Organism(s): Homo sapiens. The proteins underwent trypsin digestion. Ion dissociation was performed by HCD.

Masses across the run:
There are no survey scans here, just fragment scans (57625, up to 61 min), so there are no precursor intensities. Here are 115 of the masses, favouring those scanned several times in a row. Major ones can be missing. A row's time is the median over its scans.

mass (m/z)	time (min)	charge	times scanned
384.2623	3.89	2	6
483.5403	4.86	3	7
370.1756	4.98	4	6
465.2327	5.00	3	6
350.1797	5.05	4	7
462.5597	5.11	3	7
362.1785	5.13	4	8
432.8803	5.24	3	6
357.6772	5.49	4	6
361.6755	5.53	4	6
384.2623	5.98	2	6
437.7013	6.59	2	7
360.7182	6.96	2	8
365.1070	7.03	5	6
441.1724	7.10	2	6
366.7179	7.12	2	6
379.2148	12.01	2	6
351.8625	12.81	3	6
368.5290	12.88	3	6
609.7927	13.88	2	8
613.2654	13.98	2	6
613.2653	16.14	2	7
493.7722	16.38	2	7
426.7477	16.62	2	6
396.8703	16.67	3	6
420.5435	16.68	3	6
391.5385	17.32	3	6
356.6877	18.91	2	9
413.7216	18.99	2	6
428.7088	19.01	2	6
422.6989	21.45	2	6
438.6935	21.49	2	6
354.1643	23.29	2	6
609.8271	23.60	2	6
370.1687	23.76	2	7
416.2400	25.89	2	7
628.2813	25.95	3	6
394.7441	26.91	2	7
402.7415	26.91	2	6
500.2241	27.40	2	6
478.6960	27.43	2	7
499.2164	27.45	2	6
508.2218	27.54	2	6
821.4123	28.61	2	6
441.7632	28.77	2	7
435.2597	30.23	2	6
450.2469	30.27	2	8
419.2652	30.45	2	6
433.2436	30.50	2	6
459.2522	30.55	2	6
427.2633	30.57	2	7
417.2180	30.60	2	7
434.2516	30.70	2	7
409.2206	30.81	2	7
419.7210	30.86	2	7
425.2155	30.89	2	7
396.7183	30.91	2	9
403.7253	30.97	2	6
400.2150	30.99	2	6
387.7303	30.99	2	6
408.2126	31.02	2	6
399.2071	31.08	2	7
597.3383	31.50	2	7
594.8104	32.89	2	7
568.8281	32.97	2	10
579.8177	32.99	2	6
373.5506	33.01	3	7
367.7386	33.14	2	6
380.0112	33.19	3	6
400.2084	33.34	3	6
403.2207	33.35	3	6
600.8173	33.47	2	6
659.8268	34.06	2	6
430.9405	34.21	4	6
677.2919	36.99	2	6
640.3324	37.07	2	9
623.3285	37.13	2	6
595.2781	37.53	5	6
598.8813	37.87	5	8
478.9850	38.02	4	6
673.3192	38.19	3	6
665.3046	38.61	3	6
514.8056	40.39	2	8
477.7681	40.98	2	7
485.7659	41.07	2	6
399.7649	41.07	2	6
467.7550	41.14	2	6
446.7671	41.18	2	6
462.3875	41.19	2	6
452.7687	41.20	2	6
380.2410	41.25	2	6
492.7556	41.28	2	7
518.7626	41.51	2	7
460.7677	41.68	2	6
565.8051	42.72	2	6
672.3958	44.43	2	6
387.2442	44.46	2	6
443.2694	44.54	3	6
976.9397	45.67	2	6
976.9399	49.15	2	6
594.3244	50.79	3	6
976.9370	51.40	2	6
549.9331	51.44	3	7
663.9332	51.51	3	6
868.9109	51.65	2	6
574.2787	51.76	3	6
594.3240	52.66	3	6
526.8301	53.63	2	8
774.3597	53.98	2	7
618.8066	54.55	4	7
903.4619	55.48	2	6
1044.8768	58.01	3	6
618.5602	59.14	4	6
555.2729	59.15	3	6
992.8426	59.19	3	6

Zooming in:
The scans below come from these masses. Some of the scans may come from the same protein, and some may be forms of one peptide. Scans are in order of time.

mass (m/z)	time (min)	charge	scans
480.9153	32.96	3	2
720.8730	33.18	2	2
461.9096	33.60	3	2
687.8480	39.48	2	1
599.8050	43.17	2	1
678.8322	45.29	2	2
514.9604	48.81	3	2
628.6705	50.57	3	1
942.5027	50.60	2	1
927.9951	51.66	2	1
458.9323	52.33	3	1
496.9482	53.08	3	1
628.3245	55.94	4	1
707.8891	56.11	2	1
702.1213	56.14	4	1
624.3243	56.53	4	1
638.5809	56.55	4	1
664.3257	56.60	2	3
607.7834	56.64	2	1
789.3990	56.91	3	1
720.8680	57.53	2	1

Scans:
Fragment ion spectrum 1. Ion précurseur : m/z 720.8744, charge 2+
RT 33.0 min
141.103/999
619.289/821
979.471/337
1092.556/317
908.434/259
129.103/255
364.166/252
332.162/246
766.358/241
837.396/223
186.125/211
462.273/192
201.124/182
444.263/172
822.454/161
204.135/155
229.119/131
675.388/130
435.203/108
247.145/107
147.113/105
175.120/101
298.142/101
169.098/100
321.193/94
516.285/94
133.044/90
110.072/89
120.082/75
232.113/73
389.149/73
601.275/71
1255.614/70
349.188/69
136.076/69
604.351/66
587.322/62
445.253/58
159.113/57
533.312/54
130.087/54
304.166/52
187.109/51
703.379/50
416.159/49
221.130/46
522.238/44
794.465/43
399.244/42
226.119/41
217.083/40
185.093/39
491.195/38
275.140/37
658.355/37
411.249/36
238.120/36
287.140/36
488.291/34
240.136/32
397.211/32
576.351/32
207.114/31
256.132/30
Ranking:
1) [Carbamidomethyl]-KYLAAAFPSAC[Carbamidomethyl]GK (confidence 0.80)
2) K[Carbamidomethyl]YLAAAFPSAC[Carbamidomethyl]GK (confidence 0.10)
Positional isomers that this scan does not fully resolve.
Protein: Phosphoenolpyruvate carboxykinase, cytosolic [GTP] (PCK1, P35558)
Fragment assignments under the best match: imm F 120.08 | y1-H2O 129.10 | y1-NH3 130.09 | imm C(cam) 133.04 | imm Y 136.08 | y1 147.11 | int(PS) 185.09 | b1 186.13 | y2-NH3 187.11 | y2 204.14 | int(PSA-H2O) 238.12 | int(PSA) 256.13 | a2 321.19 | b2-NH3 332.16 | b2 349.19 | y3 364.17 | int(PSAC[Carbamidomethyl]) 416.16 | y4 435.20 | b3-H2O 444.26 | b3 462.27 | b4-NH3 516.29 | y5 522.24 | b4 533.31 | a5 576.35 | b5-NH3 587.32 | y6-H2O 601.28 | b5 604.35 | y6 619.29 | b6-NH3 658.36 | b6 675.39 | y7 766.36 | a7 794.47 | b7 822.45 | y8 837.40 | y9 908.43 | y10 979.47 | y11 1092.56 | y12 1255.61

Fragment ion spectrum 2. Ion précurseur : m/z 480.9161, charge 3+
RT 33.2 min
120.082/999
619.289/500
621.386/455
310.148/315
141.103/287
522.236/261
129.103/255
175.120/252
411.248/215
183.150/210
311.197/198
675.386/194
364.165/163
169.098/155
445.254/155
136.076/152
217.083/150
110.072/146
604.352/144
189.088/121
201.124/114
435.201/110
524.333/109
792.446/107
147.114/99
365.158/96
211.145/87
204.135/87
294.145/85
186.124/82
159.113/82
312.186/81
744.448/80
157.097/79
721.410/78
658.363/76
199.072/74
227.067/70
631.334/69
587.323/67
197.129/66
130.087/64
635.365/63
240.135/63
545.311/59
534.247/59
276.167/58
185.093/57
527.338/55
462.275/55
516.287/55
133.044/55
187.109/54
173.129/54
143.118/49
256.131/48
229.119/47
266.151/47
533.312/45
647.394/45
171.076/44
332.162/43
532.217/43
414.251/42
Ranking:
1) [Carbamidomethyl]-KYLAAAFPSAC[Carbamidomethyl]GK (confidence 0.55)
2) K[Carbamidomethyl]YLAAAFPSAC[Carbamidomethyl]GK (confidence 0.35)
Positional isomers that this scan does not fully resolve.
Protein: Phosphoenolpyruvate carboxykinase, cytosolic [GTP] (PCK1, P35558)
Fragment assignments under the best match: imm F 120.08 | y1-H2O 129.10 | y1-NH3 130.09 | imm C(cam) 133.04 | imm Y 136.08 | y1 147.11 | int(PS-CO) 157.10 | int(PS) 185.09 | b1 186.12 | y2-NH3 187.11 | y2 204.14 | int(PSA) 256.13 | y6++ 310.15 | b2-NH3 332.16 | y3 364.17 | y4 435.20 | b3 462.28 | b4-NH3 516.29 | y5 522.24 | b4 533.31 | b5-NH3 587.32 | b5 604.35 | y6 619.29 | a6 647.39 | b6-NH3 658.36 | b6 675.39

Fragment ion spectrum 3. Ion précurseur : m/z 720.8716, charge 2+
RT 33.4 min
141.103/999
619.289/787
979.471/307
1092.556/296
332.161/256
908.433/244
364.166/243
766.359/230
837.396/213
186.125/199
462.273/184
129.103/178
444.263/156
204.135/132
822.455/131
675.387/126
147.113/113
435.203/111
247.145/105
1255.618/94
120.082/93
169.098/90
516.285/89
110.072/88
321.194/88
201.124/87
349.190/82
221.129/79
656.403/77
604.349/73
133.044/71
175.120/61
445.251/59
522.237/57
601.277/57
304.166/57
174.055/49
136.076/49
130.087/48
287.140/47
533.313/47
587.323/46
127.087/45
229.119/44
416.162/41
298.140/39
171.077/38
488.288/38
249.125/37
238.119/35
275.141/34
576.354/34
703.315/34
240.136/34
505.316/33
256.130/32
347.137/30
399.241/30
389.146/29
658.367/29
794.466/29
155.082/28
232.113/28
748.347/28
Ranking:
1) [Carbamidomethyl]-KYLAAAFPSAC[Carbamidomethyl]GK (confidence 0.80)
2) K[Carbamidomethyl]YLAAAFPSAC[Carbamidomethyl]GK (confidence 0.10)
Positional isomers that this scan does not fully resolve.
Protein: Phosphoenolpyruvate carboxykinase, cytosolic [GTP] (PCK1, P35558)
Fragment assignments under the best match: imm F 120.08 | y1-H2O 129.10 | y1-NH3 130.09 | imm C(cam) 133.04 | imm Y 136.08 | y1 147.11 | b1 186.13 | y2 204.14 | int(PSA-H2O) 238.12 | int(PSA) 256.13 | a2 321.19 | b2-NH3 332.16 | y3-NH3 347.14 | b2 349.19 | y3 364.17 | int(PSAC[Carbamidomethyl]) 416.16 | y4 435.20 | b3-H2O 444.26 | b3-NH3 445.25 | b3 462.27 | a4 505.32 | b4-NH3 516.29 | y5 522.24 | b4 533.31 | a5 576.35 | b5-NH3 587.32 | y6-H2O 601.28 | b5 604.35 | y6 619.29 | b6 675.39 | y7-H2O 748.35 | y7 766.36 | b7 822.46 | y8 837.40 | y9 908.43 | y10 979.47 | y11 1092.56 | y12 1255.62

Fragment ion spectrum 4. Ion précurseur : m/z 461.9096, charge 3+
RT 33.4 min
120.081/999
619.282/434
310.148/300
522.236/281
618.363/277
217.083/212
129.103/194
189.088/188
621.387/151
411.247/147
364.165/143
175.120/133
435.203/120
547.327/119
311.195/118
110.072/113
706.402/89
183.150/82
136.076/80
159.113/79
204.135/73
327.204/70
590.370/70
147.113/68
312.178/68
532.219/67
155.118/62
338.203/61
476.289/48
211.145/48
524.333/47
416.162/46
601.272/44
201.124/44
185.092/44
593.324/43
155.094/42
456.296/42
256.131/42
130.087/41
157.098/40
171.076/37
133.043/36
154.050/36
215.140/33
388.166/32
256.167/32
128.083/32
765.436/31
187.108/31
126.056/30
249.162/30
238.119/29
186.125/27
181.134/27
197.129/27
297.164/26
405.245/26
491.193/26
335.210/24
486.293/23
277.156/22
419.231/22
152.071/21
Ranking:
1) KYLAAAFPSAC[Carbamidomethyl]GK (confidence 0.99)
Protein: Phosphoenolpyruvate carboxykinase, cytosolic [GTP] (PCK1, P35558)
Fragment assignments: imm F 120.08 | y1-H2O 129.10 | y1-NH3 130.09 | imm C(cam) 133.04 | imm Y 136.08 | y1 147.11 | int(PS-CO) 157.10 | int(PS) 185.09 | y2-H2O 186.13 | y2-NH3 187.11 | y2 204.14 | int(PSA-H2O) 238.12 | int(YL-CO) 249.16 | int(PSA) 256.13 | int(LAA) 256.17 | int(YL) 277.16 | y6++ 310.15 | int(LAAA) 327.20 | y3 364.17 | int(PSAC[Carbamidomethyl]) 416.16 | int(YLAA) 419.23 | y4 435.20 | b4 476.29 | y5 522.24 | b5 547.33 | a6 590.37 | y6-H2O 601.27 | b6 618.36 | y6 619.28 | b7 765.44

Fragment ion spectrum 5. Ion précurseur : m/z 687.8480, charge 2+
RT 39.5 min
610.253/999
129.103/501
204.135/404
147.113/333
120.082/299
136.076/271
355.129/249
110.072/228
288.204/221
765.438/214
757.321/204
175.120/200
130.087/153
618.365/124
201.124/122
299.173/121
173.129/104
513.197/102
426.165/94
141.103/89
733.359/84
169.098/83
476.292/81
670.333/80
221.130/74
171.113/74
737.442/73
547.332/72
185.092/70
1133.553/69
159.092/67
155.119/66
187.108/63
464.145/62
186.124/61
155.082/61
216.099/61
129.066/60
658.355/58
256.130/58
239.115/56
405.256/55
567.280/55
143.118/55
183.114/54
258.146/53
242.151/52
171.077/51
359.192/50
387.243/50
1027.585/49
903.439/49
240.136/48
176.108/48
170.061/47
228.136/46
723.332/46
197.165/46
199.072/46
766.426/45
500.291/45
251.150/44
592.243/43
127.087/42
Against scan 4, the neutral mass is about 9.03 Da lighter. Shared peaks include scan 4's b4, b5, b6, b7, y1 and y2. Moved by the same mass: that scan's y5 to 513.20, y6 to 610.25.
Ranking:
1) KYLAAAFPSAC[Trioxidation]GK (confidence 0.90)
Protein: Phosphoenolpyruvate carboxykinase, cytosolic [GTP] (PCK1, P35558)
Fragment assignments: imm F 120.08 | y1-H2O 129.10 | y1-NH3 130.09 | imm Y 136.08 | y1 147.11 | int(PS) 185.09 | y2-H2O 186.12 | y2-NH3 187.11 | y2 204.14 | int(PSA) 256.13 | y3 355.13 | b3-H2O 387.24 | b3 405.26 | y4 426.17 | int(PSAC[Trioxidation]G) 464.15 | b4 476.29 | y5 513.20 | b5 547.33 | y6-H2O 592.24 | y6 610.25 | b6 618.37 | a7 737.44 | y7 757.32 | b7 765.44

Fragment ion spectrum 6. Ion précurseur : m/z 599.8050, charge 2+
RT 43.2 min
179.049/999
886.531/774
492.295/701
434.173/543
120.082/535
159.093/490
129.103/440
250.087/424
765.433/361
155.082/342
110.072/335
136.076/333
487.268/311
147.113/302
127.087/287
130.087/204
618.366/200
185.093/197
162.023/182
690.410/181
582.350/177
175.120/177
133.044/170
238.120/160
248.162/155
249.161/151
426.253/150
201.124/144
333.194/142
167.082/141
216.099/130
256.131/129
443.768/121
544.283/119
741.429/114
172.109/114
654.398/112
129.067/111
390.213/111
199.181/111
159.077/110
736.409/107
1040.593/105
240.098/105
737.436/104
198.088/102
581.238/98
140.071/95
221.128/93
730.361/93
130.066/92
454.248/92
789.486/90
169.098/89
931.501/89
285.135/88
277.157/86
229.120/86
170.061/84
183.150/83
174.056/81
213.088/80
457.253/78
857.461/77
Against scan 4, the neutral mass is about 185.11 Da lighter. Shared peaks include that scan's b6 and b7. Moved by the same mass: scan 4's y3 to 179.05 (y1 here), y4 to 250.09 (y2 here), y6 to 434.17 (y4 here).
Ranking:
1) KYLAAAFPSAC[Carbamidomethyl] (confidence 0.75)
Protein: Phosphoenolpyruvate carboxykinase, cytosolic [GTP] (PCK1, P35558), if the peptide is right
Fragment assignments: imm F 120.08 | imm C(cam) 133.04 | imm Y 136.08 | y1 179.05 | int(PSA-H2O) 238.12 | y2 250.09 | int(PSA) 256.13 | y4 434.17 | y5 581.24 | b6 618.37 | a7 737.44 | b7 765.43 | b9-H2O 931.50

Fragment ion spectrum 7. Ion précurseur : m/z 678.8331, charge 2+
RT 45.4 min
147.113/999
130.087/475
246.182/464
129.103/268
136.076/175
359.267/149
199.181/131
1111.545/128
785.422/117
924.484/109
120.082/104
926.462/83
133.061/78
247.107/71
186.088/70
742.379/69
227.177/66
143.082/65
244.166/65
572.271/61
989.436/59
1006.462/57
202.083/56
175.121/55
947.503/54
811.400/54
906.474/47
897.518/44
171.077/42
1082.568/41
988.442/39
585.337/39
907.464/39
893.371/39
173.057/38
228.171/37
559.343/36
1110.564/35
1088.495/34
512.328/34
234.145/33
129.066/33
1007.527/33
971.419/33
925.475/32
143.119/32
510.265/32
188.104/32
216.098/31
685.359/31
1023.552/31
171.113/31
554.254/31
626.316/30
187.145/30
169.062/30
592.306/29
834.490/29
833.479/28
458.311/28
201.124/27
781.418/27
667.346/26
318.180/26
Ranking:
1) REIISFGSGYGGN (confidence 0.25)
Protein: Phosphoenolpyruvate carboxykinase, cytosolic [GTP] (PCK1, P35558) (or a close relative), if the peptide is right
Fragment assignments: imm F 120.08 | y1 133.06 | imm Y 136.08 | y2-NH3 173.06 | y3 247.11 | b4 512.33 | b7-H2O 785.42 | b9 947.50 | a10 1082.57 | b10 1110.56

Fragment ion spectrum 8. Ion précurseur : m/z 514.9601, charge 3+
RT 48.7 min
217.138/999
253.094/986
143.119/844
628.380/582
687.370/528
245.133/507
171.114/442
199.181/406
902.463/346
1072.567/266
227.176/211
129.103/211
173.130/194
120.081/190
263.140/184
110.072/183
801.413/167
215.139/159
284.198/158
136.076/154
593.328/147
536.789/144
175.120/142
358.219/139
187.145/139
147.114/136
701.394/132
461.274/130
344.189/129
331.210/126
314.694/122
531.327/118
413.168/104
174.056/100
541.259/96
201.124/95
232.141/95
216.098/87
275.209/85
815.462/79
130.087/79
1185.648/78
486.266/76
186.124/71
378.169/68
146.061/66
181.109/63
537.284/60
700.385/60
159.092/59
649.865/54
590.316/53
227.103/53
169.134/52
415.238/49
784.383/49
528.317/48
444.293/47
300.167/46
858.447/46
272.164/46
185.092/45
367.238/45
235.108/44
Ranking:
1) MLILGITNPEGEKK (confidence 0.99)
Protein: Phosphoenolpyruvate carboxykinase, cytosolic [GTP] (PCK1, P35558)
Fragment assignments: y1-H2O 129.10 | y1-NH3 130.09 | y1 147.11 | a2 217.14 | b2 245.13 | int(GIT) 272.16 | y2 275.21 | int(ILG) 284.20 | y6++ 344.19 | b3 358.22 | int(PEGE) 413.17 | y4 461.27 | y10++ 536.79 | y5 590.32 | y11++ 593.33 | y12++ 649.87 | y6 687.37 | y7-NH3 784.38 | y7 801.41 | y8 902.46 | y10 1072.57 | y11 1185.65

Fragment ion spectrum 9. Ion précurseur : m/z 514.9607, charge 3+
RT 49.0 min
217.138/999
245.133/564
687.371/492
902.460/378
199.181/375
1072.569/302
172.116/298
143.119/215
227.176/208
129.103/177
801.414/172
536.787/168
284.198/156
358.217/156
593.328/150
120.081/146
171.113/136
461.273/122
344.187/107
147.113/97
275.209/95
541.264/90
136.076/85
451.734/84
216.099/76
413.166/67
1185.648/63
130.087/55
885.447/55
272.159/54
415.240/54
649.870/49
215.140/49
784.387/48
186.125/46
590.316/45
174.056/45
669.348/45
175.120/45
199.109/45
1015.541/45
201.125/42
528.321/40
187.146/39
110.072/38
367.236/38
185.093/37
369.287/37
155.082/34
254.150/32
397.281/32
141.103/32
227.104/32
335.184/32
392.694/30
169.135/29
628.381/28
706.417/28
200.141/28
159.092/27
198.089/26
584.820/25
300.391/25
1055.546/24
The same precursor as scan 8 and at about the same time. Shared peaks include that scan's y6++, y7, y8, y10, y10++, y11, y11++ and y12++.
Ranking:
1) MLILGITNPEGEKK (confidence 0.99)
Protein: Phosphoenolpyruvate carboxykinase, cytosolic [GTP] (PCK1, P35558)
Fragment assignments: y1-H2O 129.10 | y1-NH3 130.09 | int(LG-CO) 143.12 | y1 147.11 | int(LG) 171.11 | int(IT-CO) 187.15 | int(TN-H2O) 198.09 | int(PE-CO) 199.11 | int(LI-CO) 199.18 | int(IT) 215.14 | int(TN) 216.10 | a2 217.14 | int(PE) 227.10 | int(LI) 227.18 | b2 245.13 | y2 275.21 | int(ILG) 284.20 | y6-H2O++ 335.18 | y6++ 344.19 | b3 358.22 | y7-NH3++ 392.69 | int(LILG) 397.28 | int(PEGE) 413.17 | y8++ 451.73 | y4 461.27 | b5 528.32 | y10++ 536.79 | int(PEGEK) 541.26 | y11-NH3++ 584.82 | y5 590.32 | y11++ 593.33 | y12++ 649.87 | y6 687.37 | y13++ 706.42 | y7-NH3 784.39 | y7 801.41 | y8 902.46 | y9 1015.54 | y10-NH3 1055.55 | y10 1072.57 | y11 1185.65

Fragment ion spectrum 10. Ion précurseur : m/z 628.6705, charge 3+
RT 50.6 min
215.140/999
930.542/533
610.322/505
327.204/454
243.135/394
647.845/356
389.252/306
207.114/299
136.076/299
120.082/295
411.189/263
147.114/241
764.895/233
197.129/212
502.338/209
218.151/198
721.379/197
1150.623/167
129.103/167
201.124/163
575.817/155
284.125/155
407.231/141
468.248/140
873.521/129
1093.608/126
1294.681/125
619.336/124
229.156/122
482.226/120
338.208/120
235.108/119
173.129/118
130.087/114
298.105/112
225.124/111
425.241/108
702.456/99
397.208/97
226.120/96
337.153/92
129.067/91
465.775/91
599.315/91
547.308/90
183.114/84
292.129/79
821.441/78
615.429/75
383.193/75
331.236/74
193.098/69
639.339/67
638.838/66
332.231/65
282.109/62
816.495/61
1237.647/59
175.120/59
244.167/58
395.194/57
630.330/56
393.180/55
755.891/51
Ranking:
1) EIISFGSGYGGNSLLGK[Carbamidomethyl]K (confidence 0.90)
Protein: Phosphoenolpyruvate carboxykinase, cytosolic [GTP] (PCK1, P35558) (or a close relative)
Fragment assignments: imm F 120.08 | y1-H2O 129.10 | y1-NH3 130.09 | imm Y 136.08 | y1 147.11 | int(IS-CO) 173.13 | int(IS-H2O) 183.11 | int(IS) 201.12 | int(SF-CO) 207.11 | a2 215.14 | b2-H2O 225.12 | int(SF) 235.11 | b2 243.14 | int(SFG) 292.13 | y2 332.23 | b3-H2O 338.21 | y3 389.25 | b4-H2O 425.24 | y9++ 465.78 | y4 502.34 | y10++ 547.31 | y11++ 575.82 | y12-H2O++ 610.32 | y5 615.43 | y12++ 619.34 | y13-H2O++ 638.84 | y13-H2O++ isotope 639.34 | y13++ 647.85 | y6 702.46 | y14++ 721.38 | y15-H2O++ 755.89 | y15++ 764.90 | y7 816.50 | y16++ 821.44 | y8 873.52 | y9 930.54 | y10 1093.61 | y11 1150.62 | y12 1237.65 | y13 1294.68

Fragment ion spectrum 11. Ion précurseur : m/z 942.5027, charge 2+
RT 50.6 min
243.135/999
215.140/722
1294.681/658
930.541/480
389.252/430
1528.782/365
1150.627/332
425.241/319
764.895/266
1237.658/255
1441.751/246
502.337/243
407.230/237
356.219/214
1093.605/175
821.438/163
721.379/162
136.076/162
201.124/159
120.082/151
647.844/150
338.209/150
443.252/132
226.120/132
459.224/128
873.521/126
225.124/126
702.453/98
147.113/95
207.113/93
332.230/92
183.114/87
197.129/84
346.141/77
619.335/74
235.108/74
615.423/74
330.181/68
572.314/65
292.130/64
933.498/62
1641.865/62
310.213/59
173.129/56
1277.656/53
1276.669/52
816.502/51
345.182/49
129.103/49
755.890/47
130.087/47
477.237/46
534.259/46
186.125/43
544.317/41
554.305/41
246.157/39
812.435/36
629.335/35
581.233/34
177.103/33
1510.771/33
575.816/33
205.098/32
Same neutral mass as scan 10, at another charge and at about the same time. The peaks in common include scan 10's y11++, y12, y12++, y13, y13++, y14++, y15++ and y16++.
Ranking:
1) EIISFGSGYGGNSLLGK[Carbamidomethyl]K (confidence 0.90)
Protein: Phosphoenolpyruvate carboxykinase, cytosolic [GTP] (PCK1, P35558) (or a close relative)
Fragment assignments: imm F 120.08 | y1-H2O 129.10 | y1-NH3 130.09 | imm Y 136.08 | y1 147.11 | int(IS-CO) 173.13 | int(FG-CO) 177.10 | int(IS-H2O) 183.11 | int(IS) 201.12 | int(FG) 205.10 | int(SF-CO) 207.11 | a2 215.14 | b2-H2O 225.12 | int(SF) 235.11 | b2 243.14 | int(SFG) 292.13 | y2 332.23 | b3-H2O 338.21 | b3 356.22 | y3 389.25 | b4-H2O 425.24 | b4 443.25 | y4 502.34 | b5-H2O 572.31 | y11++ 575.82 | y5 615.42 | y12++ 619.34 | b6-H2O 629.34 | y13++ 647.84 | y6 702.45 | y14++ 721.38 | y15-H2O++ 755.89 | y15++ 764.90 | y16-H2O++ 812.44 | y7 816.50 | y16++ 821.44 | y8 873.52 | y9 930.54 | precursor-H2O++ 933.50 | y10 1093.61 | y11 1150.63 | y12 1237.66 | y13-H2O 1276.67 | y13-NH3 1277.66 | y13 1294.68 | y14 1441.75 | y15-H2O 1510.77 | y15 1528.78 | y16 1641.87

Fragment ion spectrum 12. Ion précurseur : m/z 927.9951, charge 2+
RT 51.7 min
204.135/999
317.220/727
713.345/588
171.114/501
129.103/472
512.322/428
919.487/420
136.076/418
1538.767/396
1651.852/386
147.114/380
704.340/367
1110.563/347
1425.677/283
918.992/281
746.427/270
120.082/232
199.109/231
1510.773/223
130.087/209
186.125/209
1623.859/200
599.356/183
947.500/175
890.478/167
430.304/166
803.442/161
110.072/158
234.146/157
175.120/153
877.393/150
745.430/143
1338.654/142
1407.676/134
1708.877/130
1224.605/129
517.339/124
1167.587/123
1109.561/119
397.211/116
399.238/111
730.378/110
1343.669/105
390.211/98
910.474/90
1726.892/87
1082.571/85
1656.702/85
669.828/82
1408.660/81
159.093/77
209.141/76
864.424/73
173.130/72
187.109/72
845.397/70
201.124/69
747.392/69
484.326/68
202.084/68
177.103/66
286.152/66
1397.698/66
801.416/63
Ranking:
1) REIISFGSGYGGNSLLGK (confidence 0.99)
Protein: Phosphoenolpyruvate carboxykinase, cytosolic [GTP] (PCK1, P35558) (or a close relative)
Fragment assignments: imm F 120.08 | y1-H2O 129.10 | y1-NH3 130.09 | imm Y 136.08 | y1 147.11 | int(LG) 171.11 | int(IS-CO) 173.13 | y2-H2O 186.13 | y2-NH3 187.11 | int(IS) 201.12 | int(NS) 202.08 | y2 204.14 | b2 286.15 | y3 317.22 | b3 399.24 | y4 430.30 | a4 484.33 | b4 512.32 | y5 517.34 | b5 599.36 | b13++ 669.83 | b14-H2O++ 704.34 | b14++ 713.35 | y8 745.43 | b6 746.43 | b7 803.44 | b8 890.48 | precursor-H2O++ 918.99 | precursor-NH3++ 919.49 | b9 947.50 | a10 1082.57 | y12 1109.56 | b10 1110.56 | b11 1167.59 | b12 1224.61 | b13 1338.65 | y14 1343.67 | b14-H2O 1407.68 | b14-NH3 1408.66 | b14 1425.68 | a15 1510.77 | b15 1538.77 | a16 1623.86 | b16 1651.85 | b17 1708.88

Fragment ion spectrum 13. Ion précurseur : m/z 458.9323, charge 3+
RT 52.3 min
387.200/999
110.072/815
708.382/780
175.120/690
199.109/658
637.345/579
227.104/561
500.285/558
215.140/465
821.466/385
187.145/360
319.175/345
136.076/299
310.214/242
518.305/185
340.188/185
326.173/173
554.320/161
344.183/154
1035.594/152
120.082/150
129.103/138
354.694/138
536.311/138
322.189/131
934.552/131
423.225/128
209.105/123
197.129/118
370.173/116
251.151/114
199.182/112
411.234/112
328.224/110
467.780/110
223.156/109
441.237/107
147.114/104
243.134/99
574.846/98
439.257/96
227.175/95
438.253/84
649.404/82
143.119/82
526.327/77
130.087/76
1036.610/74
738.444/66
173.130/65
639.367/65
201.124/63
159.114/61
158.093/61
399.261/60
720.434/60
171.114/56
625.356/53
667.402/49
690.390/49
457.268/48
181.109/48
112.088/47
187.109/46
Ranking:
1) PELTLIAHLPDR (confidence 0.99)
Protein: Phosphoenolpyruvate carboxykinase, cytosolic [GTP] (PCK1, P35558)
Fragment assignments: imm H 110.07 | imm R-NH3 112.09 | y1-NH3 158.09 | y1 175.12 | int(AH-CO) 181.11 | int(LT-CO) 187.15 | int(LT-H2O) 197.13 | a2 199.11 | int(LI-CO) 199.18 | int(AH) 209.11 | int(LT) 215.14 | int(HL-CO) 223.16 | b2 227.10 | int(LI) 227.18 | int(EL) 243.13 | int(HL) 251.15 | int(LTL-H2O) 310.21 | y5++ 319.18 | int(IAH) 322.19 | int(LPD) 326.17 | int(LTL) 328.22 | b3 340.19 | int(ELT) 344.18 | y6++ 354.69 | y3-NH3 370.17 | y3 387.20 | int(TLIA) 399.26 | y7++ 411.23 | b4-H2O 423.23 | b8++ 438.25 | b4 441.24 | int(ELTL) 457.27 | y8++ 467.78 | y4 500.29 | y9++ 518.31 | a5 526.33 | b5-H2O 536.31 | b5 554.32 | y10++ 574.85 | y5 637.35 | y11++ 639.37 | b6 667.40 | y6 708.38 | b7-H2O 720.43 | b7 738.44 | y7 821.47 | y8 934.55 | y9 1035.59

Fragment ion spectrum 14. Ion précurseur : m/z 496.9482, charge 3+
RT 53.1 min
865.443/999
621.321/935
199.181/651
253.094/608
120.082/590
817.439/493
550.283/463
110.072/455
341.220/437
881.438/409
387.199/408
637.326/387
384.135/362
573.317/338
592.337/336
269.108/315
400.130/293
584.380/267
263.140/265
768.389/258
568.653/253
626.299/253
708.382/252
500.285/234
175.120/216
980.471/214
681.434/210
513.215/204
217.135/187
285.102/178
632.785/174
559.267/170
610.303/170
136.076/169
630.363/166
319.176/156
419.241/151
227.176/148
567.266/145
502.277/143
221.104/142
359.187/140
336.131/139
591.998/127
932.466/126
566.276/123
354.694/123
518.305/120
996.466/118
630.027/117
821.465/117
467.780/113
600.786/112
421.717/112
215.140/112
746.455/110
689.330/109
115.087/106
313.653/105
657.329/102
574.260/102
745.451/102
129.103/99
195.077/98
Against scan 13, this peptide measures about 114.05 Da heavier. The peaks in common include scan 13's y3, y4, y5++, y6, y6++, y7, y8++ and y9++.
Ranking:
1) NPELTLIAHLPDR (confidence 0.99)
Protein: Phosphoenolpyruvate carboxykinase, cytosolic [GTP] (PCK1, P35558)
Fragment assignments: imm H 110.07 | y1 175.12 | b2-NH3 195.08 | y5++ 319.18 | y6++ 354.69 | y3 387.20 | y8++ 467.78 | y4 500.29 | y9++ 518.31 | y11-H2O++ 630.36 | y6 708.38 | y7 821.47

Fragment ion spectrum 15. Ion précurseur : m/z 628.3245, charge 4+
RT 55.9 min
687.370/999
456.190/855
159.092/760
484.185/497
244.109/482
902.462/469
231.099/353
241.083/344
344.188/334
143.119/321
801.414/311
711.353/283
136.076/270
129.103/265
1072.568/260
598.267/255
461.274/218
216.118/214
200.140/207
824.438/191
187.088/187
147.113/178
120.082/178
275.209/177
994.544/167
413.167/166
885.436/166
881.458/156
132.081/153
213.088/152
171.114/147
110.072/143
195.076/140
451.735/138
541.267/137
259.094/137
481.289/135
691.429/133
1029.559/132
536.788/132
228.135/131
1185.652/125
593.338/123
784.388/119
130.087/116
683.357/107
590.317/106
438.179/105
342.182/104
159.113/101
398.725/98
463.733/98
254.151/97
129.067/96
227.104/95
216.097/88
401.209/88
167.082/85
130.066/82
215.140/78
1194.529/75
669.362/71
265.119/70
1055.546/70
Against scan 9, this peptide measures about 967.41 Da heavier. The peaks in common include scan 9's y6, y6++, y7, y8, y8++, y10, y10++ and y11.
Ranking:
1) EEGWLAEHM[Oxidation]LILGITNPEGEKK (confidence 0.90)
Protein: Phosphoenolpyruvate carboxykinase, cytosolic [GTP] (PCK1, P35558)
Fragment assignments: imm H 110.07 | y1-H2O 129.10 | y1-NH3 130.09 | int(LG-CO) 143.12 | y1 147.11 | imm W 159.09 | int(LG) 171.11 | int(IT) 215.14 | int(TN) 216.10 | int(PE) 227.10 | a2 231.10 | b2-H2O 241.08 | int(GW) 244.11 | b2 259.09 | y2 275.21 | y6++ 344.19 | y7++ 401.21 | int(PEGE) 413.17 | y8++ 451.74 | y4 461.27 | b4-H2O 484.19 | y10++ 536.79 | int(PEGEK) 541.27 | y5 590.32 | y6-H2O 669.36 | y6 687.37 | y7-NH3 784.39 | y7 801.41 | y8-NH3 885.44 | y8 902.46 | y10-NH3 1055.55 | y10 1072.57 | y11 1185.65 | b10-H2O 1194.53

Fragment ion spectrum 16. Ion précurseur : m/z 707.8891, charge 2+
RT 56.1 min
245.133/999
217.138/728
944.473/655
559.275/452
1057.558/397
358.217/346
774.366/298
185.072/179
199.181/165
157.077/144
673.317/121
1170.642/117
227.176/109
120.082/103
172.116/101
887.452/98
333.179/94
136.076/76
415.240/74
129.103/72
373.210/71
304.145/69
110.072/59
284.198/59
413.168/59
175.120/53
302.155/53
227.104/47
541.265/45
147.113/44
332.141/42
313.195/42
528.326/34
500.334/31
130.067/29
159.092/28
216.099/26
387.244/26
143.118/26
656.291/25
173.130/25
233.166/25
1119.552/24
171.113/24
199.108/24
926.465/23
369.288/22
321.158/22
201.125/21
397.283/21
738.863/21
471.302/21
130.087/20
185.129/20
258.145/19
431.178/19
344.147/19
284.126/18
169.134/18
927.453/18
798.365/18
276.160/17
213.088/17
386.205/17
Relative to scan 8, this peptide measures about 128.09 Da lighter. Shared peaks include that scan's b2, b3 and y1. Shifted by that mass: that scan's y4 to 333.18 (y3 here), y6 to 559.28 (y5 here), y7 to 673.32 (y6 here), y8 to 774.37 (y7 here), y10 to 944.47 (y9 here).
Ranking:
1) MLILGITNPEGEK (confidence 0.99)
Protein: Phosphoenolpyruvate carboxykinase, cytosolic [GTP] (PCK1, P35558)
Fragment assignments: y1-H2O 129.10 | y1-NH3 130.09 | int(LG-CO) 143.12 | y1 147.11 | int(LG) 171.11 | int(PE-CO) 199.11 | int(LI-CO) 199.18 | int(TN) 216.10 | a2 217.14 | int(PE) 227.10 | int(LI) 227.18 | b2 245.13 | y2-H2O 258.15 | y2 276.16 | int(PEG) 284.13 | int(ILG) 284.20 | y3 333.18 | b3 358.22 | int(GITN) 386.21 | int(LILG) 397.28 | int(PEGE) 413.17 | b4 471.30 | b5 528.33 | y5-H2O 541.27 | y5 559.28 | y6-NH3 656.29 | y6 673.32 | y7 774.37 | y8 887.45 | y9-H2O 926.47 | y9-NH3 927.45 | y9 944.47 | y10 1057.56 | y11 1170.64

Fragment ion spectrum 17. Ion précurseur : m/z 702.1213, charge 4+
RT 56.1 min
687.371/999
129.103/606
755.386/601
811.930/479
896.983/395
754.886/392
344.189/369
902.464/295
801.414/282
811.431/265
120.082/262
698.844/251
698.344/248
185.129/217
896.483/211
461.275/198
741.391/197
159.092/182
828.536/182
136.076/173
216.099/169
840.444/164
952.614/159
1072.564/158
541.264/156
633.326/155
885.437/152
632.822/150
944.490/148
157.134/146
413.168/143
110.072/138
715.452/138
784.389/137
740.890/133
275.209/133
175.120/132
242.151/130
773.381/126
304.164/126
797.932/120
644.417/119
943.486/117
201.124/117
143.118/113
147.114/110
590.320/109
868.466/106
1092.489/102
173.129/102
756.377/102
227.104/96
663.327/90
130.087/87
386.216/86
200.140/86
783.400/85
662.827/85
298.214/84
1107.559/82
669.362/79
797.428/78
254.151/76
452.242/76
Ranking: unassigned

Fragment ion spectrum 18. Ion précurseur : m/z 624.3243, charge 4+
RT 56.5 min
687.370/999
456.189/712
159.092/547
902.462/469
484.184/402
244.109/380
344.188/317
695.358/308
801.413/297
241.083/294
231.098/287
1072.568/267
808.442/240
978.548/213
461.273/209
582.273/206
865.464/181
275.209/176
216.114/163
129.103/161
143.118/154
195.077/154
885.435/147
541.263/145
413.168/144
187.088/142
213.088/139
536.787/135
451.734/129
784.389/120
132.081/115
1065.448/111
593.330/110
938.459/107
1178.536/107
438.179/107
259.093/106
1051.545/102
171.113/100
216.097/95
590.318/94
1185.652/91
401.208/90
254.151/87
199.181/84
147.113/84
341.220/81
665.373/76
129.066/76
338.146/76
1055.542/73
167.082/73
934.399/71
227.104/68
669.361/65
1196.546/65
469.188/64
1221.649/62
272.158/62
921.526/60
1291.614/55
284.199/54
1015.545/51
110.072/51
Relative to scan 15, the neutral mass is about 16.00 Da lighter. Recurring here: scan 15's y6++, y7, y7++, y8, y8++, y10, y10++ and y11.
Ranking:
1) EEGWLAEHMLILGITNPEGEKK (confidence 0.99)
Protein: Phosphoenolpyruvate carboxykinase, cytosolic [GTP] (PCK1, P35558)
Fragment assignments: imm H 110.07 | y1-H2O 129.10 | int(LG-CO) 143.12 | y1 147.11 | imm W 159.09 | int(LG) 171.11 | int(TN) 216.10 | int(GW-CO) 216.11 | int(PE) 227.10 | a2 231.10 | b2-H2O 241.08 | int(GW) 244.11 | b2 259.09 | y2 275.21 | int(ILG) 284.20 | int(AEH) 338.15 | y6++ 344.19 | y7++ 401.21 | int(PEGE) 413.17 | y8++ 451.73 | y4 461.27 | int(AEHM) 469.19 | b4-H2O 484.18 | y10++ 536.79 | int(PEGEK) 541.26 | y5 590.32 | y11++ 593.33 | y6-H2O 669.36 | y6 687.37 | y7-NH3 784.39 | y7 801.41 | y8-NH3 885.44 | y8 902.46 | y9 1015.55 | y10-NH3 1055.54 | b9-H2O 1065.45 | y10 1072.57 | b10-H2O 1178.54 | y11 1185.65 | b10 1196.55 | b11-H2O 1291.61

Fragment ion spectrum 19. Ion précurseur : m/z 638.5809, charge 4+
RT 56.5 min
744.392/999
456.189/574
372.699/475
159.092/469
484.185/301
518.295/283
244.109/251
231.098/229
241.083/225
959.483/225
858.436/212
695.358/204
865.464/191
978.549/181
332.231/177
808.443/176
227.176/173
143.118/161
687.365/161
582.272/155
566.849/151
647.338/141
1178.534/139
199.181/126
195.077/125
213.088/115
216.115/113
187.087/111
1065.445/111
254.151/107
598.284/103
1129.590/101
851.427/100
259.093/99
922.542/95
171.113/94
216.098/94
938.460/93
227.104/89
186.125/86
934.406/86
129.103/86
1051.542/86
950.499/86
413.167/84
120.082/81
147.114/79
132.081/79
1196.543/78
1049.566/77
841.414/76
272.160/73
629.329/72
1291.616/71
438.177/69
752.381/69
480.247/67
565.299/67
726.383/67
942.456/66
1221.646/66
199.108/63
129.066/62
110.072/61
Ranking:
1) EEGWLAEHMLILGITNPEGEK[Carbamidomethyl]K (confidence 0.40)
Protein: Phosphoenolpyruvate carboxykinase, cytosolic [GTP] (PCK1, P35558), if the peptide is right
Fragment assignments: imm H 110.07 | y1-H2O 129.10 | int(LG-CO) 143.12 | y1 147.11 | imm W 159.09 | int(LG) 171.11 | int(PE-CO) 199.11 | int(LI-CO) 199.18 | int(TN) 216.10 | int(GW-CO) 216.12 | int(PE) 227.10 | int(LI) 227.18 | a2 231.10 | b2-H2O 241.08 | int(GW) 244.11 | int(GIT-H2O) 254.15 | b2 259.09 | int(GIT) 272.16 | y2 332.23 | y6++ 372.70 | int(PEGE) 413.17 | y8++ 480.25 | b4-H2O 484.19 | y4 518.30 | y10++ 565.30 | int(PEGEK[Carbamidomethyl]) 598.28 | y5-H2O 629.33 | y5 647.34 | y6-H2O 726.38 | y6 744.39 | y7-NH3 841.41 | y7 858.44 | b8-H2O 934.41 | y8-NH3 942.46 | y8 959.48 | b9-H2O 1065.45 | y10 1129.59 | b10-H2O 1178.53 | b10 1196.54 | b11-H2O 1291.62

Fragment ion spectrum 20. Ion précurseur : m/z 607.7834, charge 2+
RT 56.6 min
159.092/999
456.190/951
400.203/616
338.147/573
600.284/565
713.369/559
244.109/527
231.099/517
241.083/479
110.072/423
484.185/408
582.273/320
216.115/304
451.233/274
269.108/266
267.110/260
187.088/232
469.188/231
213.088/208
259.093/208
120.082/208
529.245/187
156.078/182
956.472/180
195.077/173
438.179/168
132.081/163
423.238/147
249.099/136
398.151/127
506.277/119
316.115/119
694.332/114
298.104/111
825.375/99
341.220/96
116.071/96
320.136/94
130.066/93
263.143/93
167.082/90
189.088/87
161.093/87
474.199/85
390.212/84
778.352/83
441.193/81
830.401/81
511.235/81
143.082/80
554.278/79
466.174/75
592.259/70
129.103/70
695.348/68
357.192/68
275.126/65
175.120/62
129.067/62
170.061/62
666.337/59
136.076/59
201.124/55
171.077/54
Ranking:
1) EEGWLAEHML (confidence 0.99)
Protein: Phosphoenolpyruvate carboxykinase, cytosolic [GTP] (PCK1, P35558)
Fragment assignments: imm H 110.07 | imm W 159.09 | int(GW-CO) 216.12 | a2 231.10 | b2-H2O 241.08 | int(GW) 244.11 | int(EH-H2O) 249.10 | b2 259.09 | y2 263.14 | int(EH) 267.11 | int(HM) 269.11 | b3-H2O 298.10 | b3 316.12 | int(AEH-H2O) 320.14 | int(AEH) 338.15 | int(GWL) 357.19 | int(EHM) 398.15 | y3 400.20 | int(LAEH) 451.23 | int(AEHM) 469.19 | b4-H2O 484.19 | y4-H2O 511.24 | y4 529.25 | y5-H2O 582.27 | y5 600.28 | y6 713.37 | y8 956.47

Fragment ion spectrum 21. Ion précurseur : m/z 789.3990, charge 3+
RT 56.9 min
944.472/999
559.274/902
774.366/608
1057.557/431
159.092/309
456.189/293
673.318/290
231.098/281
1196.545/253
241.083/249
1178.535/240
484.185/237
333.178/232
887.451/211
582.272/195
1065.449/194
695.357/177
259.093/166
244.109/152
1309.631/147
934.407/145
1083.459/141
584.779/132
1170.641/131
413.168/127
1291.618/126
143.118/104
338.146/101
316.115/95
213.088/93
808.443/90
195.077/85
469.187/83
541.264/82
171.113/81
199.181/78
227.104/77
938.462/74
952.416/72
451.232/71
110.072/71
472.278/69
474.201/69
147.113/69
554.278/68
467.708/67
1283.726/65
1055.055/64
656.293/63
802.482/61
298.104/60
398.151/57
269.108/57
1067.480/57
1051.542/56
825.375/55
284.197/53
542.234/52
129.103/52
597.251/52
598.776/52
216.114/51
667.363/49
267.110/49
Relative to scan 18, this peptide measures about 128.09 Da lighter. Recurring here: that scan's b2, b10 and y1. Moved by the same mass: scan 18's y4 to 333.18 (y3 here), y6 to 559.27 (y5 here), y7 to 673.32 (y6 here), y8 to 774.37 (y7 here), y9 to 887.45 (y8 here).
Ranking:
1) EEGWLAEHMLILGITNPEGEK (confidence 0.99)
Protein: Phosphoenolpyruvate carboxykinase, cytosolic [GTP] (PCK1, P35558)
Fragment assignments: imm H 110.07 | y1-H2O 129.10 | int(LG-CO) 143.12 | y1 147.11 | imm W 159.09 | int(LG) 171.11 | int(GW-CO) 216.11 | int(PE) 227.10 | a2 231.10 | b2-H2O 241.08 | int(GW) 244.11 | b2 259.09 | int(EH) 267.11 | int(HM) 269.11 | int(ILG) 284.20 | b3-H2O 298.10 | b3 316.12 | y3 333.18 | int(AEH) 338.15 | int(EHM) 398.15 | int(PEGE) 413.17 | int(LAEH) 451.23 | b8-H2O++ 467.71 | int(AEHM) 469.19 | b4-H2O 484.19 | y5-H2O 541.26 | b9++ 542.23 | y5 559.27 | b10++ 598.78 | y6-NH3 656.29 | y6 673.32 | y7 774.37 | y8 887.45 | b8-H2O 934.41 | y9 944.47 | b8 952.42 | y10 1057.56 | b9-H2O 1065.45 | b9 1083.46 | y11 1170.64 | b10-H2O 1178.54 | b10 1196.55 | y12 1283.73 | b11-H2O 1291.62 | b11 1309.63

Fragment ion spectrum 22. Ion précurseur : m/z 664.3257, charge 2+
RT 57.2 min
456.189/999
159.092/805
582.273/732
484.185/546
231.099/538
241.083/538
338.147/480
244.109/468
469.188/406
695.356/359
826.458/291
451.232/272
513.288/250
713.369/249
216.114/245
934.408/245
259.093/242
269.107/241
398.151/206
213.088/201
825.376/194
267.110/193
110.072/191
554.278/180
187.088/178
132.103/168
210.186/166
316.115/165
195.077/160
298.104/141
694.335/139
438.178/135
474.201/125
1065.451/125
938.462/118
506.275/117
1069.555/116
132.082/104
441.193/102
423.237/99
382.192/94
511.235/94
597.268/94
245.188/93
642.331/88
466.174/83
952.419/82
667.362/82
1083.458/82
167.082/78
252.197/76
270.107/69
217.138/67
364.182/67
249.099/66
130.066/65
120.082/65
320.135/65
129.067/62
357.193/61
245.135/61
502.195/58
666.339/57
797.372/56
Relative to scan 20, the neutral mass is about 113.08 Da heavier. The peaks in common include scan 20's b2 and b3. Shifted by that mass: scan 20's y3 to 513.29 (y4 here), y4 to 642.33 (y5 here), y5 to 713.37 (y6 here), y6 to 826.46 (y7 here), y8 to 1069.56 (y9 here).
Ranking:
1) EEGWLAEHMLI (confidence 0.99)
Protein: Phosphoenolpyruvate carboxykinase, cytosolic [GTP] (PCK1, P35558)
Fragment assignments: imm H 110.07 | y1 132.10 | imm W 159.09 | int(GW-CO) 216.11 | a2 231.10 | b2-H2O 241.08 | int(GW) 244.11 | y2 245.19 | int(EH-H2O) 249.10 | b2 259.09 | int(EH) 267.11 | int(HM) 269.11 | b3-H2O 298.10 | b3 316.12 | int(AEH-H2O) 320.14 | int(AEH) 338.15 | int(GWL) 357.19 | int(HML) 382.19 | int(EHM) 398.15 | int(LAEH) 451.23 | int(AEHM) 469.19 | a4 474.20 | b4-H2O 484.19 | b4 502.20 | int(EHML) 511.24 | y4 513.29 | b5-H2O 597.27 | y5 642.33 | y6-H2O 695.36 | y6 713.37 | y7 826.46 | b8-H2O 934.41 | b8 952.42 | b9-H2O 1065.45 | y9 1069.56 | b9 1083.46

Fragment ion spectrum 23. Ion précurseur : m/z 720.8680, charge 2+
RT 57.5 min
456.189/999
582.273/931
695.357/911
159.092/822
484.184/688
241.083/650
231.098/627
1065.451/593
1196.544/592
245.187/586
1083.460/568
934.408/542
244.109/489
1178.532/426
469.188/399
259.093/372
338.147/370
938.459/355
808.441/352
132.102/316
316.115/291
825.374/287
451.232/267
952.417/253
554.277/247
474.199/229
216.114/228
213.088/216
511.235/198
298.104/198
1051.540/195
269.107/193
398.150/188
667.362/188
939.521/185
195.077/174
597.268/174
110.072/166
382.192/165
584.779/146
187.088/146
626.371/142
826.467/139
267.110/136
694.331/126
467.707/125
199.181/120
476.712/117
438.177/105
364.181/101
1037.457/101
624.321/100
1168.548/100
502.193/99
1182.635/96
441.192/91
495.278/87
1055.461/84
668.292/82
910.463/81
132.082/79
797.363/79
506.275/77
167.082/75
Compared with scan 22, this peptide measures about 113.08 Da heavier. The peaks in common include that scan's b2, b3, b4, b8, b9, y1 and y2. Shifted by that mass: that scan's y4 to 626.37 (y5 here), y9 to 1182.64 (y10 here).
Ranking:
1) EEGWLAEHMLIL (confidence 0.99)
Protein: Phosphoenolpyruvate carboxykinase, cytosolic [GTP] (PCK1, P35558)
Fragment assignments: imm H 110.07 | y1 132.10 | imm W 159.09 | int(GW-CO) 216.11 | a2 231.10 | b2-H2O 241.08 | int(GW) 244.11 | y2 245.19 | b2 259.09 | int(EH) 267.11 | int(HM) 269.11 | b3-H2O 298.10 | b3 316.12 | int(AEH) 338.15 | int(HML) 382.19 | int(EHM) 398.15 | int(LAEH) 451.23 | b8-H2O++ 467.71 | int(AEHM) 469.19 | a4 474.20 | b8++ 476.71 | b4-H2O 484.18 | int(HMLI) 495.28 | b4 502.19 | int(EHML) 511.24 | b5-H2O 597.27 | y5 626.37 | y7-H2O 808.44 | b8-H2O 934.41 | b8 952.42 | a9 1055.46 | b9-H2O 1065.45 | b9 1083.46 | a10 1168.55 | b10-H2O 1178.53 | y10 1182.64 | b10 1196.54

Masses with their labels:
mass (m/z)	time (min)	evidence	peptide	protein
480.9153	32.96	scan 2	[Carbamidomethyl]-KYLAAAFPSAC[Carbamidomethyl]GK (site uncertain)	PCK1
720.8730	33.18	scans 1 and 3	[Carbamidomethyl]-KYLAAAFPSAC[Carbamidomethyl]GK (site uncertain)	PCK1
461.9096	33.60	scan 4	KYLAAAFPSAC[Carbamidomethyl]GK	PCK1
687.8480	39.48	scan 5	KYLAAAFPSAC[Trioxidation]GK	PCK1
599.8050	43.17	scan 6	KYLAAAFPSAC[Carbamidomethyl] (uncertain)	PCK1, if the peptide is right
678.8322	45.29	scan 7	REIISFGSGYGGN (only a guess)	PCK1 (or a close relative), if the peptide is right
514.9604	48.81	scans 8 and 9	MLILGITNPEGEKK	PCK1
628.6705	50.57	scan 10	EIISFGSGYGGNSLLGK[Carbamidomethyl]K	PCK1 (or a close relative)
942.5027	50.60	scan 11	EIISFGSGYGGNSLLGK[Carbamidomethyl]K	PCK1 (or a close relative)
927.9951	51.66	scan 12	REIISFGSGYGGNSLLGK	PCK1 (or a close relative)
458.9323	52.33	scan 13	PELTLIAHLPDR	PCK1
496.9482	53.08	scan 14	NPELTLIAHLPDR	PCK1
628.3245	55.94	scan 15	EEGWLAEHM[Oxidation]LILGITNPEGEKK	PCK1
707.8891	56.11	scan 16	MLILGITNPEGEK	PCK1
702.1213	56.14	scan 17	unknown	-
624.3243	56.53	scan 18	EEGWLAEHMLILGITNPEGEKK	PCK1
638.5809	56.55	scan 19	EEGWLAEHMLILGITNPEGEK[Carbamidomethyl]K (only a guess)	PCK1, if the peptide is right
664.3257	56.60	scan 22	EEGWLAEHMLI	PCK1
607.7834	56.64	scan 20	EEGWLAEHML	PCK1
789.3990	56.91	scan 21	EEGWLAEHMLILGITNPEGEK	PCK1
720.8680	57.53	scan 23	EEGWLAEHMLIL	PCK1

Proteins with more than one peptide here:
- Scans 1, 2, 3, 4, 5, 8, 9, 10, 11, 12, 13, 14, 15, 16, 18, 20, 21, 22 and 23: 12 peptides of Phosphoenolpyruvate carboxykinase, cytosolic [GTP] (PCK1, P35558). These scans cover residues 213-244 and 257-290 of its 622 residues. 2 of the peptides could also come from a close relative. Scans 6, 7 and 19 may belong here too.